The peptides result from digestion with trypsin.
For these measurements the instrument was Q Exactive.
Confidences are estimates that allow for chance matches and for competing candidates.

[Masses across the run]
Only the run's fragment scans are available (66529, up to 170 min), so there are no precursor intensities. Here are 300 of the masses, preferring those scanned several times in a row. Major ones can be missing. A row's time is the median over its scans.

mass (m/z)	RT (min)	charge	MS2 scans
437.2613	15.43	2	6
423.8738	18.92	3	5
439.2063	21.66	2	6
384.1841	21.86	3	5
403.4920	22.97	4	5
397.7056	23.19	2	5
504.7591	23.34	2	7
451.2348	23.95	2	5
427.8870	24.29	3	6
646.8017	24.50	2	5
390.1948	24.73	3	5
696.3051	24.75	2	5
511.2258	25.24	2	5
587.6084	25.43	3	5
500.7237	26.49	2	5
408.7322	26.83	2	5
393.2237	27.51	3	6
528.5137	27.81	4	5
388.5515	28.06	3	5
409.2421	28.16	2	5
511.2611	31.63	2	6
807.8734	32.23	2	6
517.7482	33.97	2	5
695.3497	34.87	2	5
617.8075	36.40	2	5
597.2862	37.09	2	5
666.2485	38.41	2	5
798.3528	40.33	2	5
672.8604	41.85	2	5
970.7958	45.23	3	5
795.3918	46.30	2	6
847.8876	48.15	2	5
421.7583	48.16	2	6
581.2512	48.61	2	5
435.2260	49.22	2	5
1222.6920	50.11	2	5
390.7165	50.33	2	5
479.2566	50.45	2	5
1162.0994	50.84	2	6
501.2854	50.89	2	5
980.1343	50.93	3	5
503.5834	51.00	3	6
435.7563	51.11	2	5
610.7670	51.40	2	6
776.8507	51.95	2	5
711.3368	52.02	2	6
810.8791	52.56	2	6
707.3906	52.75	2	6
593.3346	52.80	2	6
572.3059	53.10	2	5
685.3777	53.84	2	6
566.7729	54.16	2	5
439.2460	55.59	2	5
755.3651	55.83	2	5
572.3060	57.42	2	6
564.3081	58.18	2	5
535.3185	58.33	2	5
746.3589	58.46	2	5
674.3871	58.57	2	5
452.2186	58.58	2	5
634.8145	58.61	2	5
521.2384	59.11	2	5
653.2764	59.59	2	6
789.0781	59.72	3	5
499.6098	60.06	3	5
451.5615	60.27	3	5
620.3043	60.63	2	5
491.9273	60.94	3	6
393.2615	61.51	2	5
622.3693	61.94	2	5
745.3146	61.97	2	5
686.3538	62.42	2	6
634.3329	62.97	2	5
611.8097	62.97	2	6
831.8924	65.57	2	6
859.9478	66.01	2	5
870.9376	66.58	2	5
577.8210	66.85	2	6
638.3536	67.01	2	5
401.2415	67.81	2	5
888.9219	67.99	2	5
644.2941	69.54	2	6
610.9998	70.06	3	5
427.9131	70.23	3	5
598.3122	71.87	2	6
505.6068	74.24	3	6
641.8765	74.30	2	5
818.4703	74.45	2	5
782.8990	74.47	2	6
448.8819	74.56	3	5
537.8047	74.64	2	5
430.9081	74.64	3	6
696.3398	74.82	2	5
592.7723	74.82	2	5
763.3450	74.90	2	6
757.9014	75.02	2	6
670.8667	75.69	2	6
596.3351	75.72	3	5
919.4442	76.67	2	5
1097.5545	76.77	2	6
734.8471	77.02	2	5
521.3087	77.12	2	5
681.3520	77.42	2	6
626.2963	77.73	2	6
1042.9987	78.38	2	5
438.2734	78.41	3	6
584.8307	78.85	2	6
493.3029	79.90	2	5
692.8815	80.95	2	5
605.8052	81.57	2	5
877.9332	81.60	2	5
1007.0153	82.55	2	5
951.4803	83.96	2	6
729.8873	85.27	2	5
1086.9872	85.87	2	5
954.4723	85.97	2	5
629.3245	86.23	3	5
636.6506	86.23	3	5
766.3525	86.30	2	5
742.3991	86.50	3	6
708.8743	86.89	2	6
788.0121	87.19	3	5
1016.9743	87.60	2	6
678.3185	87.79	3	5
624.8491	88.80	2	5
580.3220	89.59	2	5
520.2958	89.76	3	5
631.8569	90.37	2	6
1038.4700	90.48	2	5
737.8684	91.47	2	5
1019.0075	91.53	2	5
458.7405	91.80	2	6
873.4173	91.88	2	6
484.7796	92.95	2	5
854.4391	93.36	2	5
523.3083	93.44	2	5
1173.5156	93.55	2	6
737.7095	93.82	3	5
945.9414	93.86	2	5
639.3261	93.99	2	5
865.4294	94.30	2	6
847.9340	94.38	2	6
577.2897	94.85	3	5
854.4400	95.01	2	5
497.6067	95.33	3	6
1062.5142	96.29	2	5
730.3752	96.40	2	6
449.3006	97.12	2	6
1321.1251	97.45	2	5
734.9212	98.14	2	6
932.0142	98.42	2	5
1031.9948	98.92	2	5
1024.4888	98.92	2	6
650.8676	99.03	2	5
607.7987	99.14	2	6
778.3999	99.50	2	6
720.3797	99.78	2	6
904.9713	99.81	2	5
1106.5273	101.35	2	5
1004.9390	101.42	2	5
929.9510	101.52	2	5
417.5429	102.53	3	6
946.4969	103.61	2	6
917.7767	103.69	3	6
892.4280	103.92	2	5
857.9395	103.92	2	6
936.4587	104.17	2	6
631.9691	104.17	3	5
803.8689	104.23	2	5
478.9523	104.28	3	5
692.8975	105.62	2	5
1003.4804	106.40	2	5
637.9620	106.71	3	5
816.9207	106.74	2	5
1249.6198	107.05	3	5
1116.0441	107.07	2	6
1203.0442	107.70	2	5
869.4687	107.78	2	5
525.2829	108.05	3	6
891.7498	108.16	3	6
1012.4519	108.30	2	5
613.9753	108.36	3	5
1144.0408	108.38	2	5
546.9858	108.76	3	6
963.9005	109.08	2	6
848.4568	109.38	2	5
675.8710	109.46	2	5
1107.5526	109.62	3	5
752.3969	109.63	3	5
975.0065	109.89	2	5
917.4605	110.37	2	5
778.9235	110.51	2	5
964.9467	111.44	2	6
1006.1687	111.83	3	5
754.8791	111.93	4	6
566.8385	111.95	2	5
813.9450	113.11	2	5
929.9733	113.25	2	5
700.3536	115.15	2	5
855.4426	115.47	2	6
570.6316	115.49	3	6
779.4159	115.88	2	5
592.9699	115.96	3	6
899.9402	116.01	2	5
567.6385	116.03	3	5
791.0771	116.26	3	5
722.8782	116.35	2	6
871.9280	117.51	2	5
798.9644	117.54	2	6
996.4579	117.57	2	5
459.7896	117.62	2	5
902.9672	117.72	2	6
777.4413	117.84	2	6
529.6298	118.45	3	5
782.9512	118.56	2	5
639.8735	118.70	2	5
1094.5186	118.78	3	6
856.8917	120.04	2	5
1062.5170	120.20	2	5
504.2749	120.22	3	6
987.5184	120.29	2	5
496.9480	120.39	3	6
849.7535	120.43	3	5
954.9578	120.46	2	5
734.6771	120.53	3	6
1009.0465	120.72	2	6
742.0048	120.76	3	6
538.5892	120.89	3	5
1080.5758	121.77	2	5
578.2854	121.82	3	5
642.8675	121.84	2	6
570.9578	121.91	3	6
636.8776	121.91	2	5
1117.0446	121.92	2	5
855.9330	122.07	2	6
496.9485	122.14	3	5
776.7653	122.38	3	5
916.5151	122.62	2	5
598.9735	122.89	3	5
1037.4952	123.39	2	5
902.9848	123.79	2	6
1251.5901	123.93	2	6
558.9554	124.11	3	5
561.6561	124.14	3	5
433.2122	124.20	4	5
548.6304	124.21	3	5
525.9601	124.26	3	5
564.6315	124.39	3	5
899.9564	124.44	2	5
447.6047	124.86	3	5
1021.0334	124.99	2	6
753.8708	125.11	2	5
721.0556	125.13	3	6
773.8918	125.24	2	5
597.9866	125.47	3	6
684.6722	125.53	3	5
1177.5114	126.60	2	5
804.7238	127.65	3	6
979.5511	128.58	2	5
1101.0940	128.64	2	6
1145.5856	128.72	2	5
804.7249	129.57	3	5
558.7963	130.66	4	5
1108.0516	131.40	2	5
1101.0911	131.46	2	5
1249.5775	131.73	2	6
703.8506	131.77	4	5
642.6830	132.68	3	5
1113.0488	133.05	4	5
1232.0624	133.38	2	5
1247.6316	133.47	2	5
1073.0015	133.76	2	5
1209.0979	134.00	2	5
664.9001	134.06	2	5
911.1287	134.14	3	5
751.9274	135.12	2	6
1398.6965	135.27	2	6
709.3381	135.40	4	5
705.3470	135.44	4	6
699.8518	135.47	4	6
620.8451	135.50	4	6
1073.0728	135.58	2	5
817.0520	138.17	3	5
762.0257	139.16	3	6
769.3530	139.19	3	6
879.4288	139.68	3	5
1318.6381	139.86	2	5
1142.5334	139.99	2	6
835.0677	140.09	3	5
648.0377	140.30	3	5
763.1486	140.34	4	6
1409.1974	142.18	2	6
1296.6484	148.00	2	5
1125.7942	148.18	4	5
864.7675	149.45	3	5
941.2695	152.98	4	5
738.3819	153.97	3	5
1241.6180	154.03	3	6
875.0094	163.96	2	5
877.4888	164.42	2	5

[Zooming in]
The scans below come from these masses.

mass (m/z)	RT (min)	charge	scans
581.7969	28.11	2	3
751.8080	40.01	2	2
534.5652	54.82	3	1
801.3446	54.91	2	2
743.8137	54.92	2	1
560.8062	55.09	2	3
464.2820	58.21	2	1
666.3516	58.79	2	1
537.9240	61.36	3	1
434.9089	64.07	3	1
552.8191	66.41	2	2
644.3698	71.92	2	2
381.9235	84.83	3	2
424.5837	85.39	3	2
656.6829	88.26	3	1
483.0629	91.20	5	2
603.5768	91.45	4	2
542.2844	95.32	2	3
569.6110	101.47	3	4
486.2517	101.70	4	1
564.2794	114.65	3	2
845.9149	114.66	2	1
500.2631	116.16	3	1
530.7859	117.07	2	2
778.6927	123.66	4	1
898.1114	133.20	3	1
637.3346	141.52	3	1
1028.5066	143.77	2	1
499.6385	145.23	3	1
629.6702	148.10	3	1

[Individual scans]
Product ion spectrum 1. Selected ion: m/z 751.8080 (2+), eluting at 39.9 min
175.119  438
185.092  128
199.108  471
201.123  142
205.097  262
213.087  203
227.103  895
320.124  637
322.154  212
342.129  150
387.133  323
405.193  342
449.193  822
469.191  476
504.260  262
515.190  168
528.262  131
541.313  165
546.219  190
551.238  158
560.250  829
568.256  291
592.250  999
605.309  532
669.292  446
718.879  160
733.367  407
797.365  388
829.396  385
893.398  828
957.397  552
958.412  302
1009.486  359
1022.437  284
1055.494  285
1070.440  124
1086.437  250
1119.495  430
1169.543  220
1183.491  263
Annotated peaks: y1+ = 175.119; b2+ = 205.097; b3+ = 320.124; y2+ = 322.154; int. DPE = 342.129; int. PEC(+57.02) = 387.133; y3-CH4SO+ = 405.193; y3+ = 469.191; y4-CH4SO+ = 504.260; int. PEC(+57.02)Q = 515.190; b5+ = 546.219; y4-NH3+ = 551.238; y9-CH4SO++ = 560.250; y4+ = 568.256; y9++ = 592.250; y5-CH4SO+ = 605.309; y6-CH4SO+ = 733.367; y6+ = 797.365; y7-CH4SO+ = 893.398; y7+ = 957.397; y8-CH4SO+ = 1022.437; y8+ = 1086.437; y9-CH4SO+ = 1119.495; y9+ = 1183.491
Peptide: FGDPEC(+57.02)QTVM(+15.99)M(+15.99)R [0.99]

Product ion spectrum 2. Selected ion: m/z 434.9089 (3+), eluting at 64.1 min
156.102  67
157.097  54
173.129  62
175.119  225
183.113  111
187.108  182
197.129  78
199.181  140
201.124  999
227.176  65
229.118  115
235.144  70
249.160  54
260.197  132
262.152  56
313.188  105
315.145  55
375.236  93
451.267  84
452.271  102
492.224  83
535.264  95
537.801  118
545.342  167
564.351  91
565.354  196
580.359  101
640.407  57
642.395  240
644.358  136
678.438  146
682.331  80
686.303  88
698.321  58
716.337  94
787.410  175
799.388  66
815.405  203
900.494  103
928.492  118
Annotated peaks: y1+ = 175.119; a2+ = 199.181; b2+ = 227.176; y2+ = 262.152; y6-NH3++ = 313.188; y3+ = 375.236; y5+ = 545.342; y6+ = 642.395; b8+ = 815.405
Peptide: LIESM(+15.99)APGIISR [0.99]

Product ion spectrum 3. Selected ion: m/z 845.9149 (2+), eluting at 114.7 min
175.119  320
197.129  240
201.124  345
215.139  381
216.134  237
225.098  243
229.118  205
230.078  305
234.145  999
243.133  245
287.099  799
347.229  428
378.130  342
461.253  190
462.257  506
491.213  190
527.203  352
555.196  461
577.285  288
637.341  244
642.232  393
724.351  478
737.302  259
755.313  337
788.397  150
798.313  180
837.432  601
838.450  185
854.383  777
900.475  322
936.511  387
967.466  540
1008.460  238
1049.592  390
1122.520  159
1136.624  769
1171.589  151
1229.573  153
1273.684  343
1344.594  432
Annotated peaks: int. LS = 201.124; y2-H2O+ = 216.134; int. H(+15.99)A = 225.098; int. DL = 229.118; b2+ = 230.078; y2+ = 234.145; b3+ = 287.099; y3+ = 347.229; int. FDD = 378.130; y4+ = 462.257; int. IFDD = 491.213; y5+ = 577.285; y11++ = 637.341; b6+ = 642.232; y6+ = 724.351; b7-H2O+ = 737.302; b7+ = 755.313; y14++ = 788.397; y7+ = 837.432; b8+ = 854.383; y8+ = 936.511; b9+ = 967.466; y9+ = 1049.592; b11+ = 1229.573; y11+ = 1273.684; b12+ = 1344.594
Peptide: DNGMH(+15.99)ALVIFDDLSK [0.80]; alternatively DNGM(+15.99)HALVIFDDLSK [0.20]

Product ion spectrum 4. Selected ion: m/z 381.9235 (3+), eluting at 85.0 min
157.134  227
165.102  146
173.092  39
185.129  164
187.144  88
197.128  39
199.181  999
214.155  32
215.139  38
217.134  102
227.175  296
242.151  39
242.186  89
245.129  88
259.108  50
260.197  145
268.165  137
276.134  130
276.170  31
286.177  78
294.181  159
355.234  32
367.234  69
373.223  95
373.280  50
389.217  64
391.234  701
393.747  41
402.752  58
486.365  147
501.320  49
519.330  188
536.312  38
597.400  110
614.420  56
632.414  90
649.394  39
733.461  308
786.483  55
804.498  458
Annotated peaks: int. IA-CO = 157.134; int. AT = 173.092; int. IA = 185.129; int. TI-CO = 187.144; int. TI-H2O = 197.128; a2+ = 199.181; int. TI = 215.139; int. PF-CO = 217.134; b2+ = 227.175; int. IK = 242.186; int. PF = 245.129; int. IAT-H2O = 268.165; y2-H2O+ = 276.170; int. IAT = 286.177; y2+ = 294.181; y6++ = 367.234; y3-H2O+ = 373.223; y3+ = 391.234; y7-H2O++ = 393.747; y7++ = 402.752; y4-H2O+ = 501.320; y4+ = 519.330; y5+ = 632.414; y6+ = 733.461; y7-H2O+ = 786.483; y7+ = 804.498
Peptide: LIIATIKPFK [0.99]

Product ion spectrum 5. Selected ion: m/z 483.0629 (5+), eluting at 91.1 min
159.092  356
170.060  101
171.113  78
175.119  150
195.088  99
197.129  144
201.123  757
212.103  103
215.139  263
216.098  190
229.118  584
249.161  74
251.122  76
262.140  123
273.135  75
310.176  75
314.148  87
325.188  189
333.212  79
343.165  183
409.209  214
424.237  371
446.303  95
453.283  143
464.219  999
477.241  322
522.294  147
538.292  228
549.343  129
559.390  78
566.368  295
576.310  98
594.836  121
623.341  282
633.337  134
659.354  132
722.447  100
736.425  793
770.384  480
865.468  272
Annotated peaks: imm(W) = 159.092; y1+ = 175.119; b2+ = 216.098; y8++ = 424.237; y10++ = 538.292; y11++ = 594.836; y12++ = 659.354
Peptide: TNWGIGHSLKEILDAHRPPGGR [0.90]

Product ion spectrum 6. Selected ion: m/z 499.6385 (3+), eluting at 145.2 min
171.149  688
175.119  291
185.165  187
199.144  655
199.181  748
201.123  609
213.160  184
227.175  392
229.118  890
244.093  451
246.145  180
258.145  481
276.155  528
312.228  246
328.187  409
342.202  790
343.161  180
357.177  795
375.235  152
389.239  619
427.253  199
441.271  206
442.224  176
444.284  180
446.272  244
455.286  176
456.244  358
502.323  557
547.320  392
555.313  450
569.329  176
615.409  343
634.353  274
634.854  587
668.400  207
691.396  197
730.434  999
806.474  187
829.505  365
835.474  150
Annotated peaks: a2+ = 171.149; b2+ = 199.144; y2-H2O+ = 258.145; y2+ = 276.155; b3+ = 312.228; int. VID = 328.187; int. DIL = 342.202; int. IDQ = 357.177; y3+ = 389.239; b4+ = 427.253; int. LVDI = 441.271; int. DILI = 455.286; int. VIDQ = 456.244; y4+ = 502.323; b5+ = 555.313; y5+ = 615.409; b6+ = 668.400; y6+ = 730.434; y7+ = 829.505
Peptide: VVIDQLVDILIEK [0.99]

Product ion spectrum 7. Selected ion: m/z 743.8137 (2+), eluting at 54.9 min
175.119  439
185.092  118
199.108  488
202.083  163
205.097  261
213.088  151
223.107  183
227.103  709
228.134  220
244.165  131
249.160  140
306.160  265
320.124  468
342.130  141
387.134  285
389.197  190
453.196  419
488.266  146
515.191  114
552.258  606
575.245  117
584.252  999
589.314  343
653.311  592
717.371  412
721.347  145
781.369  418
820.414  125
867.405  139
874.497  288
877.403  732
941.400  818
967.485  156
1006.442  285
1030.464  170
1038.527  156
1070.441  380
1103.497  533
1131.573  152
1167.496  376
Against scan 1, this peptide measures about 15.99 Da lighter. Recurring here: scan 1's b2+, b3+ and y1+. Shifted by that mass: scan 1's y2+ to 306.160, y3+ to 453.196, y4+ to 552.258, y6+ to 781.369, y7+ to 941.400.
Annotated peaks: y1+ = 175.119; int. DP-CO = 185.092; int. PE-CO = 199.108; b2+ = 205.097; int. DP = 213.088; int. PE = 227.103; y2+ = 306.160; b3+ = 320.124; int. DPE = 342.130; int. PEC(+57.02) = 387.134; y3-CH4SO+ = 389.197; y3+ = 453.196; y4-CH4SO+ = 488.266; int. PEC(+57.02)Q = 515.191; y4+ = 552.258; y9-H2O++ = 575.245; y9++ = 584.252; y5-CH4SO+ = 589.314; y5+ = 653.311; y6-CH4SO+ = 717.371; y6+ = 781.369; y7-CH4SO+ = 877.403; y7+ = 941.400; y8-CH4SO+ = 1006.442; y8+ = 1070.441; y9-CH4SO+ = 1103.497; y9+ = 1167.496
Peptide: FGDPEC(+57.02)QTVM(+15.99)MR [0.75]; alternatively FGDPEC(+57.02)QTVMM(+15.99)R [0.25]

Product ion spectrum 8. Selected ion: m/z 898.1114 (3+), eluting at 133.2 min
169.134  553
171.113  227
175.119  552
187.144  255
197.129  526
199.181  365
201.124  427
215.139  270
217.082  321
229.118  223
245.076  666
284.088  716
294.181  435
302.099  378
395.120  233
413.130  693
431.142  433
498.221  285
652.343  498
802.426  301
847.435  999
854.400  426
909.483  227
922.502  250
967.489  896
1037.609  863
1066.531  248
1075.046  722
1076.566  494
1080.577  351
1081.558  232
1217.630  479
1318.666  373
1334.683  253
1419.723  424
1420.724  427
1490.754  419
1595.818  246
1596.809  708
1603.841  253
Annotated peaks: int. GI = 171.113; y1+ = 175.119; int. TI-CO = 187.144; int. TI-H2O = 197.129; int. IS = 201.124; int. TI = 215.139; int. SE = 217.082; int. DE = 245.076; b3-H2O+ = 284.088; b3+ = 302.099; b4-H2O+ = 413.130; b4+ = 431.142; y15++ = 802.426; b16-H2O++ = 854.400; y17++ = 909.483; y9+ = 967.489; y20-NH3++ = 1066.531; y20++ = 1075.046; y10+ = 1080.577; y11+ = 1217.630; y12+ = 1318.666; y13+ = 1419.723; y13+ isotope = 1420.724; y14+ = 1490.754; y15+ = 1603.841
Peptide: EGDEISEN(+0.98)TILATTHITSDYGGIVR [0.90]; alternatively EGDEISENTILATTHITSDYGGIVR via the M+1 peak [0.05]

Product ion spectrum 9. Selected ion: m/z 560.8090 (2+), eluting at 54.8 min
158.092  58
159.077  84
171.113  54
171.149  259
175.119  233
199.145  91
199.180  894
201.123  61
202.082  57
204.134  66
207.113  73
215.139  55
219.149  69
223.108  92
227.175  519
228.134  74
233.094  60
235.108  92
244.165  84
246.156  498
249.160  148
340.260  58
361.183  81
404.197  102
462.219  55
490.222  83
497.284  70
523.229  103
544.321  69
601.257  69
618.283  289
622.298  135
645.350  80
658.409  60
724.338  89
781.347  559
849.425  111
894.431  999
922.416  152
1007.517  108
Annotated peaks: y1-NH3+ = 158.092; y1+ = 175.119; a2+ = 199.180; b2+ = 227.175; y2+ = 246.156; b3+ = 340.260; y3+ = 361.183; y4+ = 490.222; y5-NH3+ = 601.257; y5+ = 618.283; y6+ = 781.347; y7+ = 894.431; y8+ = 1007.517
Peptide: IILYQEDAR [0.99]

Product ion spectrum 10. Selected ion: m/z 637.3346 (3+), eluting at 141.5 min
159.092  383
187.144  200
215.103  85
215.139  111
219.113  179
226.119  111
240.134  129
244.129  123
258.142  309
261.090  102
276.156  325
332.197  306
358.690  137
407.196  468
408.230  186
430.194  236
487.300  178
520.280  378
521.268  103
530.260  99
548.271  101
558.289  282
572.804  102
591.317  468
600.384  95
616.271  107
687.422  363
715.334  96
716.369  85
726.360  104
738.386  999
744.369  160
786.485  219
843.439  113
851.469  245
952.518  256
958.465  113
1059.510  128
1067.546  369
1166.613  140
Annotated peaks: imm(W) = 159.092; int. TI-CO = 187.144; int. VD = 215.103; int. TI = 215.139; int. FA = 219.113; int. DK = 244.129; y2-H2O+ = 258.142; int. ME = 261.090; y2+ = 276.156; int. IFA = 332.197; y3+ = 407.196; b4+ = 430.194; y4+ = 520.280; b9++ = 530.260; b5+ = 558.289; y5+ = 591.317; a6+ = 716.369; b6-H2O+ = 726.360; y6+ = 738.386; b6+ = 744.369; b7+ = 843.439; y7+ = 851.469; y8+ = 952.518; b8+ = 958.465; b9+ = 1059.510; y9+ = 1067.546; y10+ = 1166.613
Peptide: KGEDKWVDTIFALMEK [0.99]

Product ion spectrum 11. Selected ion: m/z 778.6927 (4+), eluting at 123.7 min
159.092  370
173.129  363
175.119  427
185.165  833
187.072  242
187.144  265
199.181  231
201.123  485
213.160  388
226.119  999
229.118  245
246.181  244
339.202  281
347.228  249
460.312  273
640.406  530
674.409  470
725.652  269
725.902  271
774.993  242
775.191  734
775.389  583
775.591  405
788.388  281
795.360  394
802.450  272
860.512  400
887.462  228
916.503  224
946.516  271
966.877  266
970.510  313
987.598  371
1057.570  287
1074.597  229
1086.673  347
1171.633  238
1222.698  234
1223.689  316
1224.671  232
Annotated peaks: a2+ = 185.165; b2+ = 213.160; y2+ = 246.181; y3+ = 347.228; y4+ = 460.312; y6+ = 674.409; y14-H2O++ = 725.902; y8+ = 860.512; y10-NH3+ = 1057.570; y10+ = 1074.597; y23++ = 1223.689
Peptide: VLPELNGKLTGM(+15.99)AFRVPTPDVSVVDLTVK [0.30]

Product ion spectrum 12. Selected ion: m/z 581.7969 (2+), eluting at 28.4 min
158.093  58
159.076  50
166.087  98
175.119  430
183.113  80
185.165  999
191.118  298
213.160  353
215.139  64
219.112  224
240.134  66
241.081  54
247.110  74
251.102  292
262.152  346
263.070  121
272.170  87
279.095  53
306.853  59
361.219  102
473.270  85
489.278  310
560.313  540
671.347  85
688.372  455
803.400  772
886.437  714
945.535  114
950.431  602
Annotated peaks: y1-NH3+ = 158.093; y1+ = 175.119; a2+ = 185.165; b2+ = 213.160; int. VM(+15.99) = 247.110; y2+ = 262.152; int. M(+15.99)D = 263.070; y3+ = 361.219; y4+ = 489.278; y5+ = 560.313; y6-NH3+ = 671.347; y6+ = 688.372; y7+ = 803.400; y8-CH4SO+ = 886.437; y8+ = 950.431
Peptide: LVM(+15.99)DQAQVSR [0.99]

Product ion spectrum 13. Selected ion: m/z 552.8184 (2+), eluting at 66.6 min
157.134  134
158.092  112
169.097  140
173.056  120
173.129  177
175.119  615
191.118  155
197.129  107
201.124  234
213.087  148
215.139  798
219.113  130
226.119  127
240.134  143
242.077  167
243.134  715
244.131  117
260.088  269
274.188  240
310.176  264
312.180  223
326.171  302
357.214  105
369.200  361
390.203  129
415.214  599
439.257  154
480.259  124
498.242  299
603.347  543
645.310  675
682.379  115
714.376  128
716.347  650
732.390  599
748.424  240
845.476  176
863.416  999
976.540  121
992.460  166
Annotated peaks: b2-H2O+ = 226.119; b2+ = 244.131; y2+ = 310.176; b3+ = 357.214; y8-NH3++ = 480.259; b6+ = 682.379; y6+ = 748.424; y8+ = 976.540
Peptide: KDLPDLIYK [0.90]

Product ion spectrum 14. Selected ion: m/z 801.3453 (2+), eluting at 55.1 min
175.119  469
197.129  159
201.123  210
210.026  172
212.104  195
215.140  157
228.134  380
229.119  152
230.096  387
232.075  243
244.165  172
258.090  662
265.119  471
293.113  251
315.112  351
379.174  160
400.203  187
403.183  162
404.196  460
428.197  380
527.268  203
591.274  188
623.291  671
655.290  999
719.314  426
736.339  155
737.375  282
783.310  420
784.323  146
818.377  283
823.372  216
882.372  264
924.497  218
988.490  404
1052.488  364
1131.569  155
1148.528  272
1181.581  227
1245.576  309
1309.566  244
Annotated peaks: y1+ = 175.119; a2+ = 265.119; b2+ = 293.113; int. PC(+57.02)G = 315.112; y3+ = 379.174; int. PC(+57.02)GL = 428.197; y11-CH4SO++ = 623.291; y11++ = 655.290; y6-CH4SO+ = 719.314; y6+ = 783.310; y7-CH4SO+ = 818.377; y7+ = 882.372; y9-CH4SO+ = 988.490; y9+ = 1052.488; y11-CH4SO+ = 1245.576; y11+ = 1309.566
Peptide: YEPC(+57.02)GLVQM(+15.99)EGM(+15.99)R [0.99]

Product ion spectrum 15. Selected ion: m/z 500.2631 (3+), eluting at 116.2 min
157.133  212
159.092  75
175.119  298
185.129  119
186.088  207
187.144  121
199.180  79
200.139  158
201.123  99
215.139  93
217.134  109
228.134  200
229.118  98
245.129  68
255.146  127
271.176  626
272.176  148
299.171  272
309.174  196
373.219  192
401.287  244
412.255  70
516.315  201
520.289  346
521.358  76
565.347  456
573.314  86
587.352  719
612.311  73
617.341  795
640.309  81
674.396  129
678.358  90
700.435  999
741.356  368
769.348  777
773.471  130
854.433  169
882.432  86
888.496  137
Annotated peaks: y1+ = 175.119; y2-NH3+ = 255.146; y5++ = 309.174; y3+ = 373.219; y4+ = 520.289; y5+ = 617.341; a8+ = 741.356; b8+ = 769.348; a9+ = 854.433; b9+ = 882.432
Peptide: GSGFVAVEIPFTPR + a sodium ion in place of a proton (+21.982 Da) (site open) [0.40]

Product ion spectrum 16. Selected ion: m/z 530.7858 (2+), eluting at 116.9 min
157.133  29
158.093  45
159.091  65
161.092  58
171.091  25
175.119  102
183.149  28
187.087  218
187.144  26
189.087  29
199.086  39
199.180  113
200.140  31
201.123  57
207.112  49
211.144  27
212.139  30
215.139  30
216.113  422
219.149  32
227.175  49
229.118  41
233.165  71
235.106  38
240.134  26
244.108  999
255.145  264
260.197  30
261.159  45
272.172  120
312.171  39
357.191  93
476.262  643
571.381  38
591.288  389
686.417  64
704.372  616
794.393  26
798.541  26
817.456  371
Annotated peaks: y1-NH3+ = 158.093; imm(W) = 159.091; y1+ = 175.119; int. IL-CO = 199.180; int. LD-CO = 201.123; a2+ = 216.113; int. IL = 227.175; int. LD = 229.118; b2+ = 244.108; y2-NH3+ = 255.145; y2+ = 272.172; b3+ = 357.191; y4+ = 476.262; y5+ = 591.288; y6+ = 704.372; y7+ = 817.456
Peptide: GWILDGFPR [0.99]

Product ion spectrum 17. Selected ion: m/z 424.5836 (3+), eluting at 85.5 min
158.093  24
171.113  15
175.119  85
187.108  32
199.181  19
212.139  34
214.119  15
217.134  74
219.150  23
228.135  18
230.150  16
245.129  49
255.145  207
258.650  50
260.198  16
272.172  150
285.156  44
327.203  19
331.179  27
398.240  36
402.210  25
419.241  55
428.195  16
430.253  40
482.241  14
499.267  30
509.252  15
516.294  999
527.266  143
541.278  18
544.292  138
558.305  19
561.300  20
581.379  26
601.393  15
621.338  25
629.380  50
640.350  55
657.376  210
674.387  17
Annotated peaks: y1-NH3+ = 158.093; int. AV = 171.113; y1+ = 175.119; int. VN = 214.119; int. PF-CO = 217.134; int. NL = 228.135; int. PF = 245.129; y2-NH3+ = 255.145; y4++ = 258.650; y2+ = 272.172; int. AVN = 285.156; int. VNL = 327.203; b3+ = 331.179; int. AVNL = 398.240; y3-NH3+ = 402.210; y3+ = 419.241; b4+ = 430.253; y4-NH3+ = 499.267; y4+ = 516.294; b5-NH3+ = 527.266; b5+ = 544.292; a6+ = 629.380; b6-NH3+ = 640.350; b6+ = 657.376
Peptide: KMAVNLVPFPR [0.99]

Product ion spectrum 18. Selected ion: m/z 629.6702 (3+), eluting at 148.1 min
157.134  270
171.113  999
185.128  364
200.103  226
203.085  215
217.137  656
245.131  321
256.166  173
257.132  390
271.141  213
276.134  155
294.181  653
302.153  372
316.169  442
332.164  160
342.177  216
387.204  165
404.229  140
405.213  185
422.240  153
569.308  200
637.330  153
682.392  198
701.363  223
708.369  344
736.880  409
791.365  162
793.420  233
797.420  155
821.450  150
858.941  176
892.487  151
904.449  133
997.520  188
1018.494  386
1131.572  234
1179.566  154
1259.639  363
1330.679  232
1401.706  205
Annotated peaks: b2+ = 171.113; int. LAA = 256.166; y2+ = 294.181; b3+ = 302.153; int. AML = 316.169; int. AMLA = 387.204; y12++ = 701.363; y13++ = 736.880; y14++ = 793.420; y15++ = 858.941; y11+ = 1330.679; y12+ = 1401.706
Peptide: VAMLAATGM(+15.99)IVQDLYKF [0.50]

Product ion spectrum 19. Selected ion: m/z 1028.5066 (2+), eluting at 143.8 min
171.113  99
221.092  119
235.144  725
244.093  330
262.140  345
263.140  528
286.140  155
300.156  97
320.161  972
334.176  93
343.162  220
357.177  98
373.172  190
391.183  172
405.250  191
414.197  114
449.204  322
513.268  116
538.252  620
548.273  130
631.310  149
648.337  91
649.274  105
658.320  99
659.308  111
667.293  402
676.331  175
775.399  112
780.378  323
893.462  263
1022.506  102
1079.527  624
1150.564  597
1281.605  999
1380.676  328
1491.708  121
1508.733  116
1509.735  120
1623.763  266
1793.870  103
Annotated peaks: int. GL = 171.113; int. YG = 221.092; a2+ = 235.144; int. DQ = 244.093; y2+ = 262.140; b2+ = 263.140; int. GLD = 286.140; int. GEL = 300.156; b3+ = 320.161; int. YGL = 334.176; int. DQV = 343.162; int. LDQ = 357.177; y3-H2O+ = 373.172; y3+ = 391.183; int. GLDQ = 414.197; int. YGLD = 449.204; y4+ = 538.252; b5+ = 548.273; a6+ = 648.337; b6-H2O+ = 658.320; b6-NH3+ = 659.308; y5+ = 667.293; b6+ = 676.331; b7+ = 775.399; y6+ = 780.378; y7+ = 893.462; y8+ = 1022.506; y9+ = 1079.527; y10+ = 1150.564; y11+ = 1281.605; y12+ = 1380.676; y13-NH3+ = 1491.708; y13+ = 1508.733; y13+ isotope = 1509.735; y14+ = 1623.763; y16+ = 1793.870
Peptide: VYGLDQVMAGELLEFEDK [0.99]

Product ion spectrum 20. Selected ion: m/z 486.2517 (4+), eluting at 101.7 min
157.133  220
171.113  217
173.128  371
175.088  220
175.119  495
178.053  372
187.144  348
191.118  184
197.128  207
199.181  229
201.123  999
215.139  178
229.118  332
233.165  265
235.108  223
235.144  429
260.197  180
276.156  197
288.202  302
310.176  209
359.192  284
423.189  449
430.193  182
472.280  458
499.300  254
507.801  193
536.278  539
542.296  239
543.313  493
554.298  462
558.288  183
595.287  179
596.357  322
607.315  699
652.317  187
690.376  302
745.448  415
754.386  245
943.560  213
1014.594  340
Annotated peaks: y2+ = 276.156; y3-CH4SO+ = 359.192; y3+ = 423.189; b4+ = 430.193; y4-CH4SO+ = 472.280; y4+ = 536.278; y5-CH4SO+ = 543.313; b5+ = 558.288; y5+ = 607.315; y6+ = 754.386
Peptide: KGEDKW(+15.99)VDTIFALM(+15.99)EK [0.35]

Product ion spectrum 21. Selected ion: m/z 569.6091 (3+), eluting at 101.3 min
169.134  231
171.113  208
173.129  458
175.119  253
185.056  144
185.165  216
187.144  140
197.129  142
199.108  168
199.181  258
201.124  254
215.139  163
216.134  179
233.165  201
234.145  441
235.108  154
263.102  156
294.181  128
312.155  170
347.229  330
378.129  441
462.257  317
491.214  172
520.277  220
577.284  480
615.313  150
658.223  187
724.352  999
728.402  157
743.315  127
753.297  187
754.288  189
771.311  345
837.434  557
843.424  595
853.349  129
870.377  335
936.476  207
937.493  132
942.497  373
Annotated peaks: int. LS-CO = 173.129; int. LS = 201.124; y2-H2O+ = 216.134; y2+ = 234.145; int. FD-CO = 235.108; int. FD = 263.102; y3+ = 347.229; int. FDD = 378.129; y4+ = 462.257; int. IFDD = 491.214; y5+ = 577.284; b6+ = 658.223; y6+ = 724.352; a7+ = 743.315; b7-H2O+ = 753.297; b7-NH3+ = 754.288; b7+ = 771.311; y7+ = 837.434; b8-NH3+ = 853.349; b8+ = 870.377
Peptide: DNGM(+31.99)HALVIFDDLSK [0.85]

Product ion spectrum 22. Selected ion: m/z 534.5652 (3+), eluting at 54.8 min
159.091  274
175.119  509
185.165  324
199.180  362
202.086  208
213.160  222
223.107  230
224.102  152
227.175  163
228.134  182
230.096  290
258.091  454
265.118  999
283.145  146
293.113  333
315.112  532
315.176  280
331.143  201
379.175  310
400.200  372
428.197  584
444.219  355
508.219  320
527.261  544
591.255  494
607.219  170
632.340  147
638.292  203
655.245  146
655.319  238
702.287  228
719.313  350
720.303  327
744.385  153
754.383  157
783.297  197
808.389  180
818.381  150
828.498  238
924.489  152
Same neutral mass as scan 14, at another charge and at about the same time. Shared peaks include that scan's b2+, y1+ and y3+.
Annotated peaks: y1+ = 175.119; a2+ = 265.118; b2+ = 293.113; int. PC(+57.02)G = 315.112; y3-CH4SO+ = 315.176; int. C(+57.02)GL = 331.143; y3+ = 379.175; int. PC(+57.02)GL = 428.197; y4-CH4SO+ = 444.219; y4+ = 508.219; int. PC(+57.02)GLV = 527.261; y5-CH4SO+ = 591.255; b5+ = 607.219; int. PC(+57.02)GLVQ = 655.319; b6-H2O+ = 702.287; y6-CH4SO+ = 719.313; b6+ = 720.303; y7-CH4SO+ = 818.381
Peptide: YEPC(+57.02)GLVQM(+15.99)EGM(+15.99)R [0.99]

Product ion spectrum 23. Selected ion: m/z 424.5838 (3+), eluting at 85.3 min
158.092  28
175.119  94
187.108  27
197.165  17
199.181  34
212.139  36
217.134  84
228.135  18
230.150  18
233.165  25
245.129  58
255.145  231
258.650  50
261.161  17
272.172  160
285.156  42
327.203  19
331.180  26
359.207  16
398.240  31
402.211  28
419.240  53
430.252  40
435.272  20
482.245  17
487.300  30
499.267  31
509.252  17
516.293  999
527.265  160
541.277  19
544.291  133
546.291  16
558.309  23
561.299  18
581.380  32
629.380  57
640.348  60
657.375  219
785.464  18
Same precursor as scan 17 and at about the same time. The peaks in common include scan 17's b4+, b5+, b6+, y1+, y2+, y3+, y4+ and y4++.
Annotated peaks: y1-NH3+ = 158.092; y1+ = 175.119; int. PF-CO = 217.134; int. NL = 228.135; int. PF = 245.129; y2-NH3+ = 255.145; y4++ = 258.650; y2+ = 272.172; int. AVN = 285.156; int. VNL = 327.203; b3+ = 331.180; int. AVNL = 398.240; y3-NH3+ = 402.211; y3+ = 419.240; b4+ = 430.252; y4-NH3+ = 499.267; y4+ = 516.293; b5-NH3+ = 527.265; b5+ = 544.291; a6+ = 629.380; b6-NH3+ = 640.348; b6+ = 657.375
Peptide: KMAVNLVPFPR [0.99]

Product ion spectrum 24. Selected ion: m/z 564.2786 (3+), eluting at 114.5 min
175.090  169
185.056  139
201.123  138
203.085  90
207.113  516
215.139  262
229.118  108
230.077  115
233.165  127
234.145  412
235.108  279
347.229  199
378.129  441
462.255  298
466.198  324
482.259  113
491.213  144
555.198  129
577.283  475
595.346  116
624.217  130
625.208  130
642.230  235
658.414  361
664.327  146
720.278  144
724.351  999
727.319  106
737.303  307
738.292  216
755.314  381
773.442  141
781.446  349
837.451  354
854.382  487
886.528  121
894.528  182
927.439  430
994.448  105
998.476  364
Compared with scan 21, the neutral mass is about 15.99 Da lighter. The peaks in common include scan 21's y2+, y3+, y4+, y5+ and y6+. Shifted by that mass: that scan's b6+ to 642.230, b7+ to 755.314, b8+ to 854.382.
Annotated peaks: int. LS = 201.123; int. DL = 229.118; b2+ = 230.077; y2+ = 234.145; y3+ = 347.229; int. FDD = 378.129; y4+ = 462.255; int. IFDD = 491.213; y5+ = 577.283; b6-H2O+ = 624.217; b6-NH3+ = 625.208; b6+ = 642.230; y6+ = 724.351; a7+ = 727.319; b7-H2O+ = 737.303; b7-NH3+ = 738.292; b7+ = 755.314; b8+ = 854.382
Peptide: DNGM(+15.99)HALVIFDDLSK [0.98]

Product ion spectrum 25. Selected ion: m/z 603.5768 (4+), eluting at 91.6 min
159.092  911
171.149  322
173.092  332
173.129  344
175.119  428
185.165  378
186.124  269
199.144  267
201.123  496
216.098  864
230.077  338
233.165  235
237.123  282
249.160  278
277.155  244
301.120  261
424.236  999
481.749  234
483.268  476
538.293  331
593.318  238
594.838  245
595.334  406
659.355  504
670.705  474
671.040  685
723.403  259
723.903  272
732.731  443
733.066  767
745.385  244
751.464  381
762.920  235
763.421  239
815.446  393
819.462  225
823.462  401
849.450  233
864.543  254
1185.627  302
Same neutral mass as scan 5, in a different charge state. The peaks in common include scan 5's b2+, y1+, y8++, y10++, y11++ and y12++.
Annotated peaks: imm(W) = 159.092; int. SL-CO = 173.129; y1+ = 175.119; int. SL = 201.123; b2+ = 216.098; y8++ = 424.236; y9++ = 481.749; y5+ = 483.268; y10++ = 538.293; y11++ = 594.838; y12++ = 659.355; y19+++ = 670.705; y19+++ isotope = 671.040; y13++ = 723.403; y13++ isotope = 723.903; y20+++ = 732.731; y20+++ isotope = 733.066; y15++ = 823.462
Peptide: TNWGIGHSLKEILDAHRPPGGR [0.99]

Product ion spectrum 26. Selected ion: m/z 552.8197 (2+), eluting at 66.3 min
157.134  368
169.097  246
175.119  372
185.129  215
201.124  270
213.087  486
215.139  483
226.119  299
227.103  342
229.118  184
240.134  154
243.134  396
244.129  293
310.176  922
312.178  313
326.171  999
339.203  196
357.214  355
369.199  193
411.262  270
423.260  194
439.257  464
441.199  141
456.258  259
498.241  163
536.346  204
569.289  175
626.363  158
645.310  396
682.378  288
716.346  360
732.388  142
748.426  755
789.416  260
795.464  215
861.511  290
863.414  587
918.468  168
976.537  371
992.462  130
Same precursor as scan 13 and at about the same time. Shared peaks include scan 13's b2+, b3+, b6+, y2+, y6+ and y8+.
Annotated peaks: b2-H2O+ = 226.119; b2-NH3+ = 227.103; b2+ = 244.129; y2+ = 310.176; int. DLP = 326.171; b3-H2O+ = 339.203; b3+ = 357.214; y3+ = 423.260; int. LPDL = 439.257; int. DLPD = 441.199; y4+ = 536.346; b5+ = 569.289; b6+ = 682.378; y6+ = 748.426; b7+ = 795.464; y7+ = 861.511; y8+ = 976.537
Peptide: KDLPDLIYK [0.99]

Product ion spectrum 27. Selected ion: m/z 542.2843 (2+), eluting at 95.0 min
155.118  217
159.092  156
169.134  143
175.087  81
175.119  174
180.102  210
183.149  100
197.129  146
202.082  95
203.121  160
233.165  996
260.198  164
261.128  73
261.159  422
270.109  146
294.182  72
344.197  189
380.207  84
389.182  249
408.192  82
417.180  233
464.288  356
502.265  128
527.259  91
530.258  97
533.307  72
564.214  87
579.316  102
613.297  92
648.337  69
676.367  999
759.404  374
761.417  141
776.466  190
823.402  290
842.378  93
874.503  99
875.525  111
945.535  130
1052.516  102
Annotated peaks: a2+ = 233.165; y2+ = 260.198; int. LM(+15.99) = 261.128; b2+ = 261.159; int. PDG = 270.109; b3-CH4SO+ = 344.197; b3+ = 408.192; int. PDGF = 417.180; y4+ = 464.288; int. PDGFL = 530.258; y5+ = 579.316; b6-CH4SO+ = 613.297; y6+ = 676.367; y7-CH4SO+ = 759.404; y7+ = 823.402
Peptide: FLM(+15.99)PDGFLK [0.99]

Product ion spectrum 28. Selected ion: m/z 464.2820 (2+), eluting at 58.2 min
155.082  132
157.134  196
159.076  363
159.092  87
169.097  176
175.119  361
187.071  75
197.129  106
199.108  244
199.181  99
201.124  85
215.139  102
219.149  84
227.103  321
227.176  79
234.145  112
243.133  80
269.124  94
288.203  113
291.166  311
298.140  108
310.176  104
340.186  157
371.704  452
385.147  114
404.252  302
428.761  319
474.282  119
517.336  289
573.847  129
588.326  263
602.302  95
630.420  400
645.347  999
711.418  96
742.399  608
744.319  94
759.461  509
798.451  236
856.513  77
Annotated peaks: b2+ = 169.097; y2+ = 234.145; y3+ = 291.166; b3+ = 298.140; int. PEI = 340.186; y4+ = 404.252; y8++ = 428.761; y5+ = 517.336; y6+ = 630.420; y7+ = 759.461; y8+ = 856.513
Peptide: APEILLGSK [0.99]

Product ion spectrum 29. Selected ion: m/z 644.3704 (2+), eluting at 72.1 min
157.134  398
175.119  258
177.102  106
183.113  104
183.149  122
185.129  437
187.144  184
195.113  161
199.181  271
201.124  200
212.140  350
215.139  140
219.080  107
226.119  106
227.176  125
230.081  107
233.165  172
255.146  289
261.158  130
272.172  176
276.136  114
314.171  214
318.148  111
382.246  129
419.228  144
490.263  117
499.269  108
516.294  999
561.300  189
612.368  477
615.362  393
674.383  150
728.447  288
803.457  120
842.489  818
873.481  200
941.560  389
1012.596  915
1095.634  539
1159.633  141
Relative to scan 23, this peptide measures about 16.00 Da heavier. Shared peaks include scan 23's y1+, y2+ and y4+.
Annotated peaks: y1+ = 175.119; b2-CH4SO+ = 212.140; int. M(+15.99)A = 219.080; y2-NH3+ = 255.146; y2+ = 272.172; b2+ = 276.136; int. M(+15.99)AV = 318.148; b4-CH4SO+ = 382.246; y4-NH3+ = 499.269; y4+ = 516.294; p-CH4SO++ = 612.368; y5+ = 615.362; y6+ = 728.447; y7+ = 842.489; y8+ = 941.560; y9+ = 1012.596; y10-CH4SO+ = 1095.634; y10+ = 1159.633
Peptide: KM(+15.99)AVNLVPFPR [0.99]

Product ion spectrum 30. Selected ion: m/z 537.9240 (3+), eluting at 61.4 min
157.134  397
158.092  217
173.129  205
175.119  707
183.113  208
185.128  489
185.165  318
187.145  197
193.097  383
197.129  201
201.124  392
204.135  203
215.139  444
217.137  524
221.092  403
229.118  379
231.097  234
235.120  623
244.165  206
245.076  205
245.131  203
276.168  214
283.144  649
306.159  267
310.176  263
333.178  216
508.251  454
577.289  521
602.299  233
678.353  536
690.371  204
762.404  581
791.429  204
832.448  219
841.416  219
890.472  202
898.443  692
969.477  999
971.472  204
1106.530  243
Annotated peaks: y1-NH3+ = 158.092; y1+ = 175.119; a2+ = 193.097; b2+ = 221.092; y4+ = 508.251; y11++ = 602.299; y6+ = 678.353; y7+ = 841.416; y8+ = 898.443; y9+ = 969.477; y10+ = 1106.530
Peptide: YGSTPHAGYGLGFER [0.99]

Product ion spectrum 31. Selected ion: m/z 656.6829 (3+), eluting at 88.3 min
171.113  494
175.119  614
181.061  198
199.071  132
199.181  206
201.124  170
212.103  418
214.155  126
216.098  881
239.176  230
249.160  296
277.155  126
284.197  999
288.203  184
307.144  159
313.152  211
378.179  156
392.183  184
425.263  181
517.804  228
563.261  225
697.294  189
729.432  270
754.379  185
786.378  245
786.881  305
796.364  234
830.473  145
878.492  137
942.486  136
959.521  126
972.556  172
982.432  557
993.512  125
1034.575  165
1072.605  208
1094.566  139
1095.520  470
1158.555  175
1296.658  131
Annotated peaks: b2+ = 171.113; y1+ = 175.119; b3+ = 284.197; y2+ = 288.203; int. PNT = 313.152; y3+ = 425.263; y13-CH4SO++ = 754.379; y13++ = 786.378; y13++ isotope = 786.881; y7+ = 942.486; y8-CH4SO+ = 993.512; y9-CH4SO+ = 1094.566; y9+ = 1158.555; y11-CH4SO+ = 1296.658
Peptide: GLLLPNTTTDQEM(+15.99)LHIR [0.99]

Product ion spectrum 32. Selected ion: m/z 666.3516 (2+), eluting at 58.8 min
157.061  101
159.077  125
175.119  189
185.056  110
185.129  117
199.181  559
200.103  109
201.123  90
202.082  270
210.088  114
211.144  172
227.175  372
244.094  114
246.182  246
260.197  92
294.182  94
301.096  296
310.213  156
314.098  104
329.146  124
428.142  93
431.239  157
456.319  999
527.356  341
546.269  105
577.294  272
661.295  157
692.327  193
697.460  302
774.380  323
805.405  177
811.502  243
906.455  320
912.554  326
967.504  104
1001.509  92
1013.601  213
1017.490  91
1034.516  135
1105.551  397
Annotated peaks: b2+ = 159.077; y2+ = 246.182; b3-H2O+ = 301.096; int. PLV = 310.213; y4+ = 456.319; y5+ = 527.356; y7+ = 697.460; y8+ = 811.502; y9+ = 912.554; y10+ = 1013.601
Peptide: ASC(+57.02)TTNGLAPLVK [0.99]

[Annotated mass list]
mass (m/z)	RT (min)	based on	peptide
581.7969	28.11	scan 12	LVM(+15.99)DQAQVSR
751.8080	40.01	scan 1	FGDPEC(+57.02)QTVM(+15.99)M(+15.99)R
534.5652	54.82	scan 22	YEPC(+57.02)GLVQM(+15.99)EGM(+15.99)R
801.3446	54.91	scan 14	YEPC(+57.02)GLVQM(+15.99)EGM(+15.99)R
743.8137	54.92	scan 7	FGDPEC(+57.02)QTVM(+15.99)MR (site uncertain)
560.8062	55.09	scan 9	IILYQEDAR
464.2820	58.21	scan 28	APEILLGSK
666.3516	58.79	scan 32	ASC(+57.02)TTNGLAPLVK
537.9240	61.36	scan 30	YGSTPHAGYGLGFER
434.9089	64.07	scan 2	LIESM(+15.99)APGIISR
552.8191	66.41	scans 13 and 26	KDLPDLIYK
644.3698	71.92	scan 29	KM(+15.99)AVNLVPFPR
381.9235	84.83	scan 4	LIIATIKPFK
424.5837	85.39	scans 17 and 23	KMAVNLVPFPR
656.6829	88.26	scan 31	GLLLPNTTTDQEM(+15.99)LHIR
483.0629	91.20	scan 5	TNWGIGHSLKEILDAHRPPGGR
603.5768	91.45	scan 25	TNWGIGHSLKEILDAHRPPGGR
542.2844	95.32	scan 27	FLM(+15.99)PDGFLK
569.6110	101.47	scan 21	DNGM(+31.99)HALVIFDDLSK
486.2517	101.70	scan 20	KGEDKW(+15.99)VDTIFALM(+15.99)EK (only a guess)
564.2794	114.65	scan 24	DNGM(+15.99)HALVIFDDLSK
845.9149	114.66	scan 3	DNGMH(+15.99)ALVIFDDLSK (site uncertain)
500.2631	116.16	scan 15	GSGFVAVEIPFTPR and a sodium ion in place of a proton (+21.982 Da), position not fixed by the fragments (only a guess)
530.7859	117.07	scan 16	GWILDGFPR
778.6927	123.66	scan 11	VLPELNGKLTGM(+15.99)AFRVPTPDVSVVDLTVK (only a guess)
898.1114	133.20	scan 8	EGDEISEN(+0.98)TILATTHITSDYGGIVR
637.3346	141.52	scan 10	KGEDKWVDTIFALMEK
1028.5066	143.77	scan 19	VYGLDQVMAGELLEFEDK
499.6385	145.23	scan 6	VVIDQLVDILIEK
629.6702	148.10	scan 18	VAMLAATGM(+15.99)IVQDLYKF (only a guess)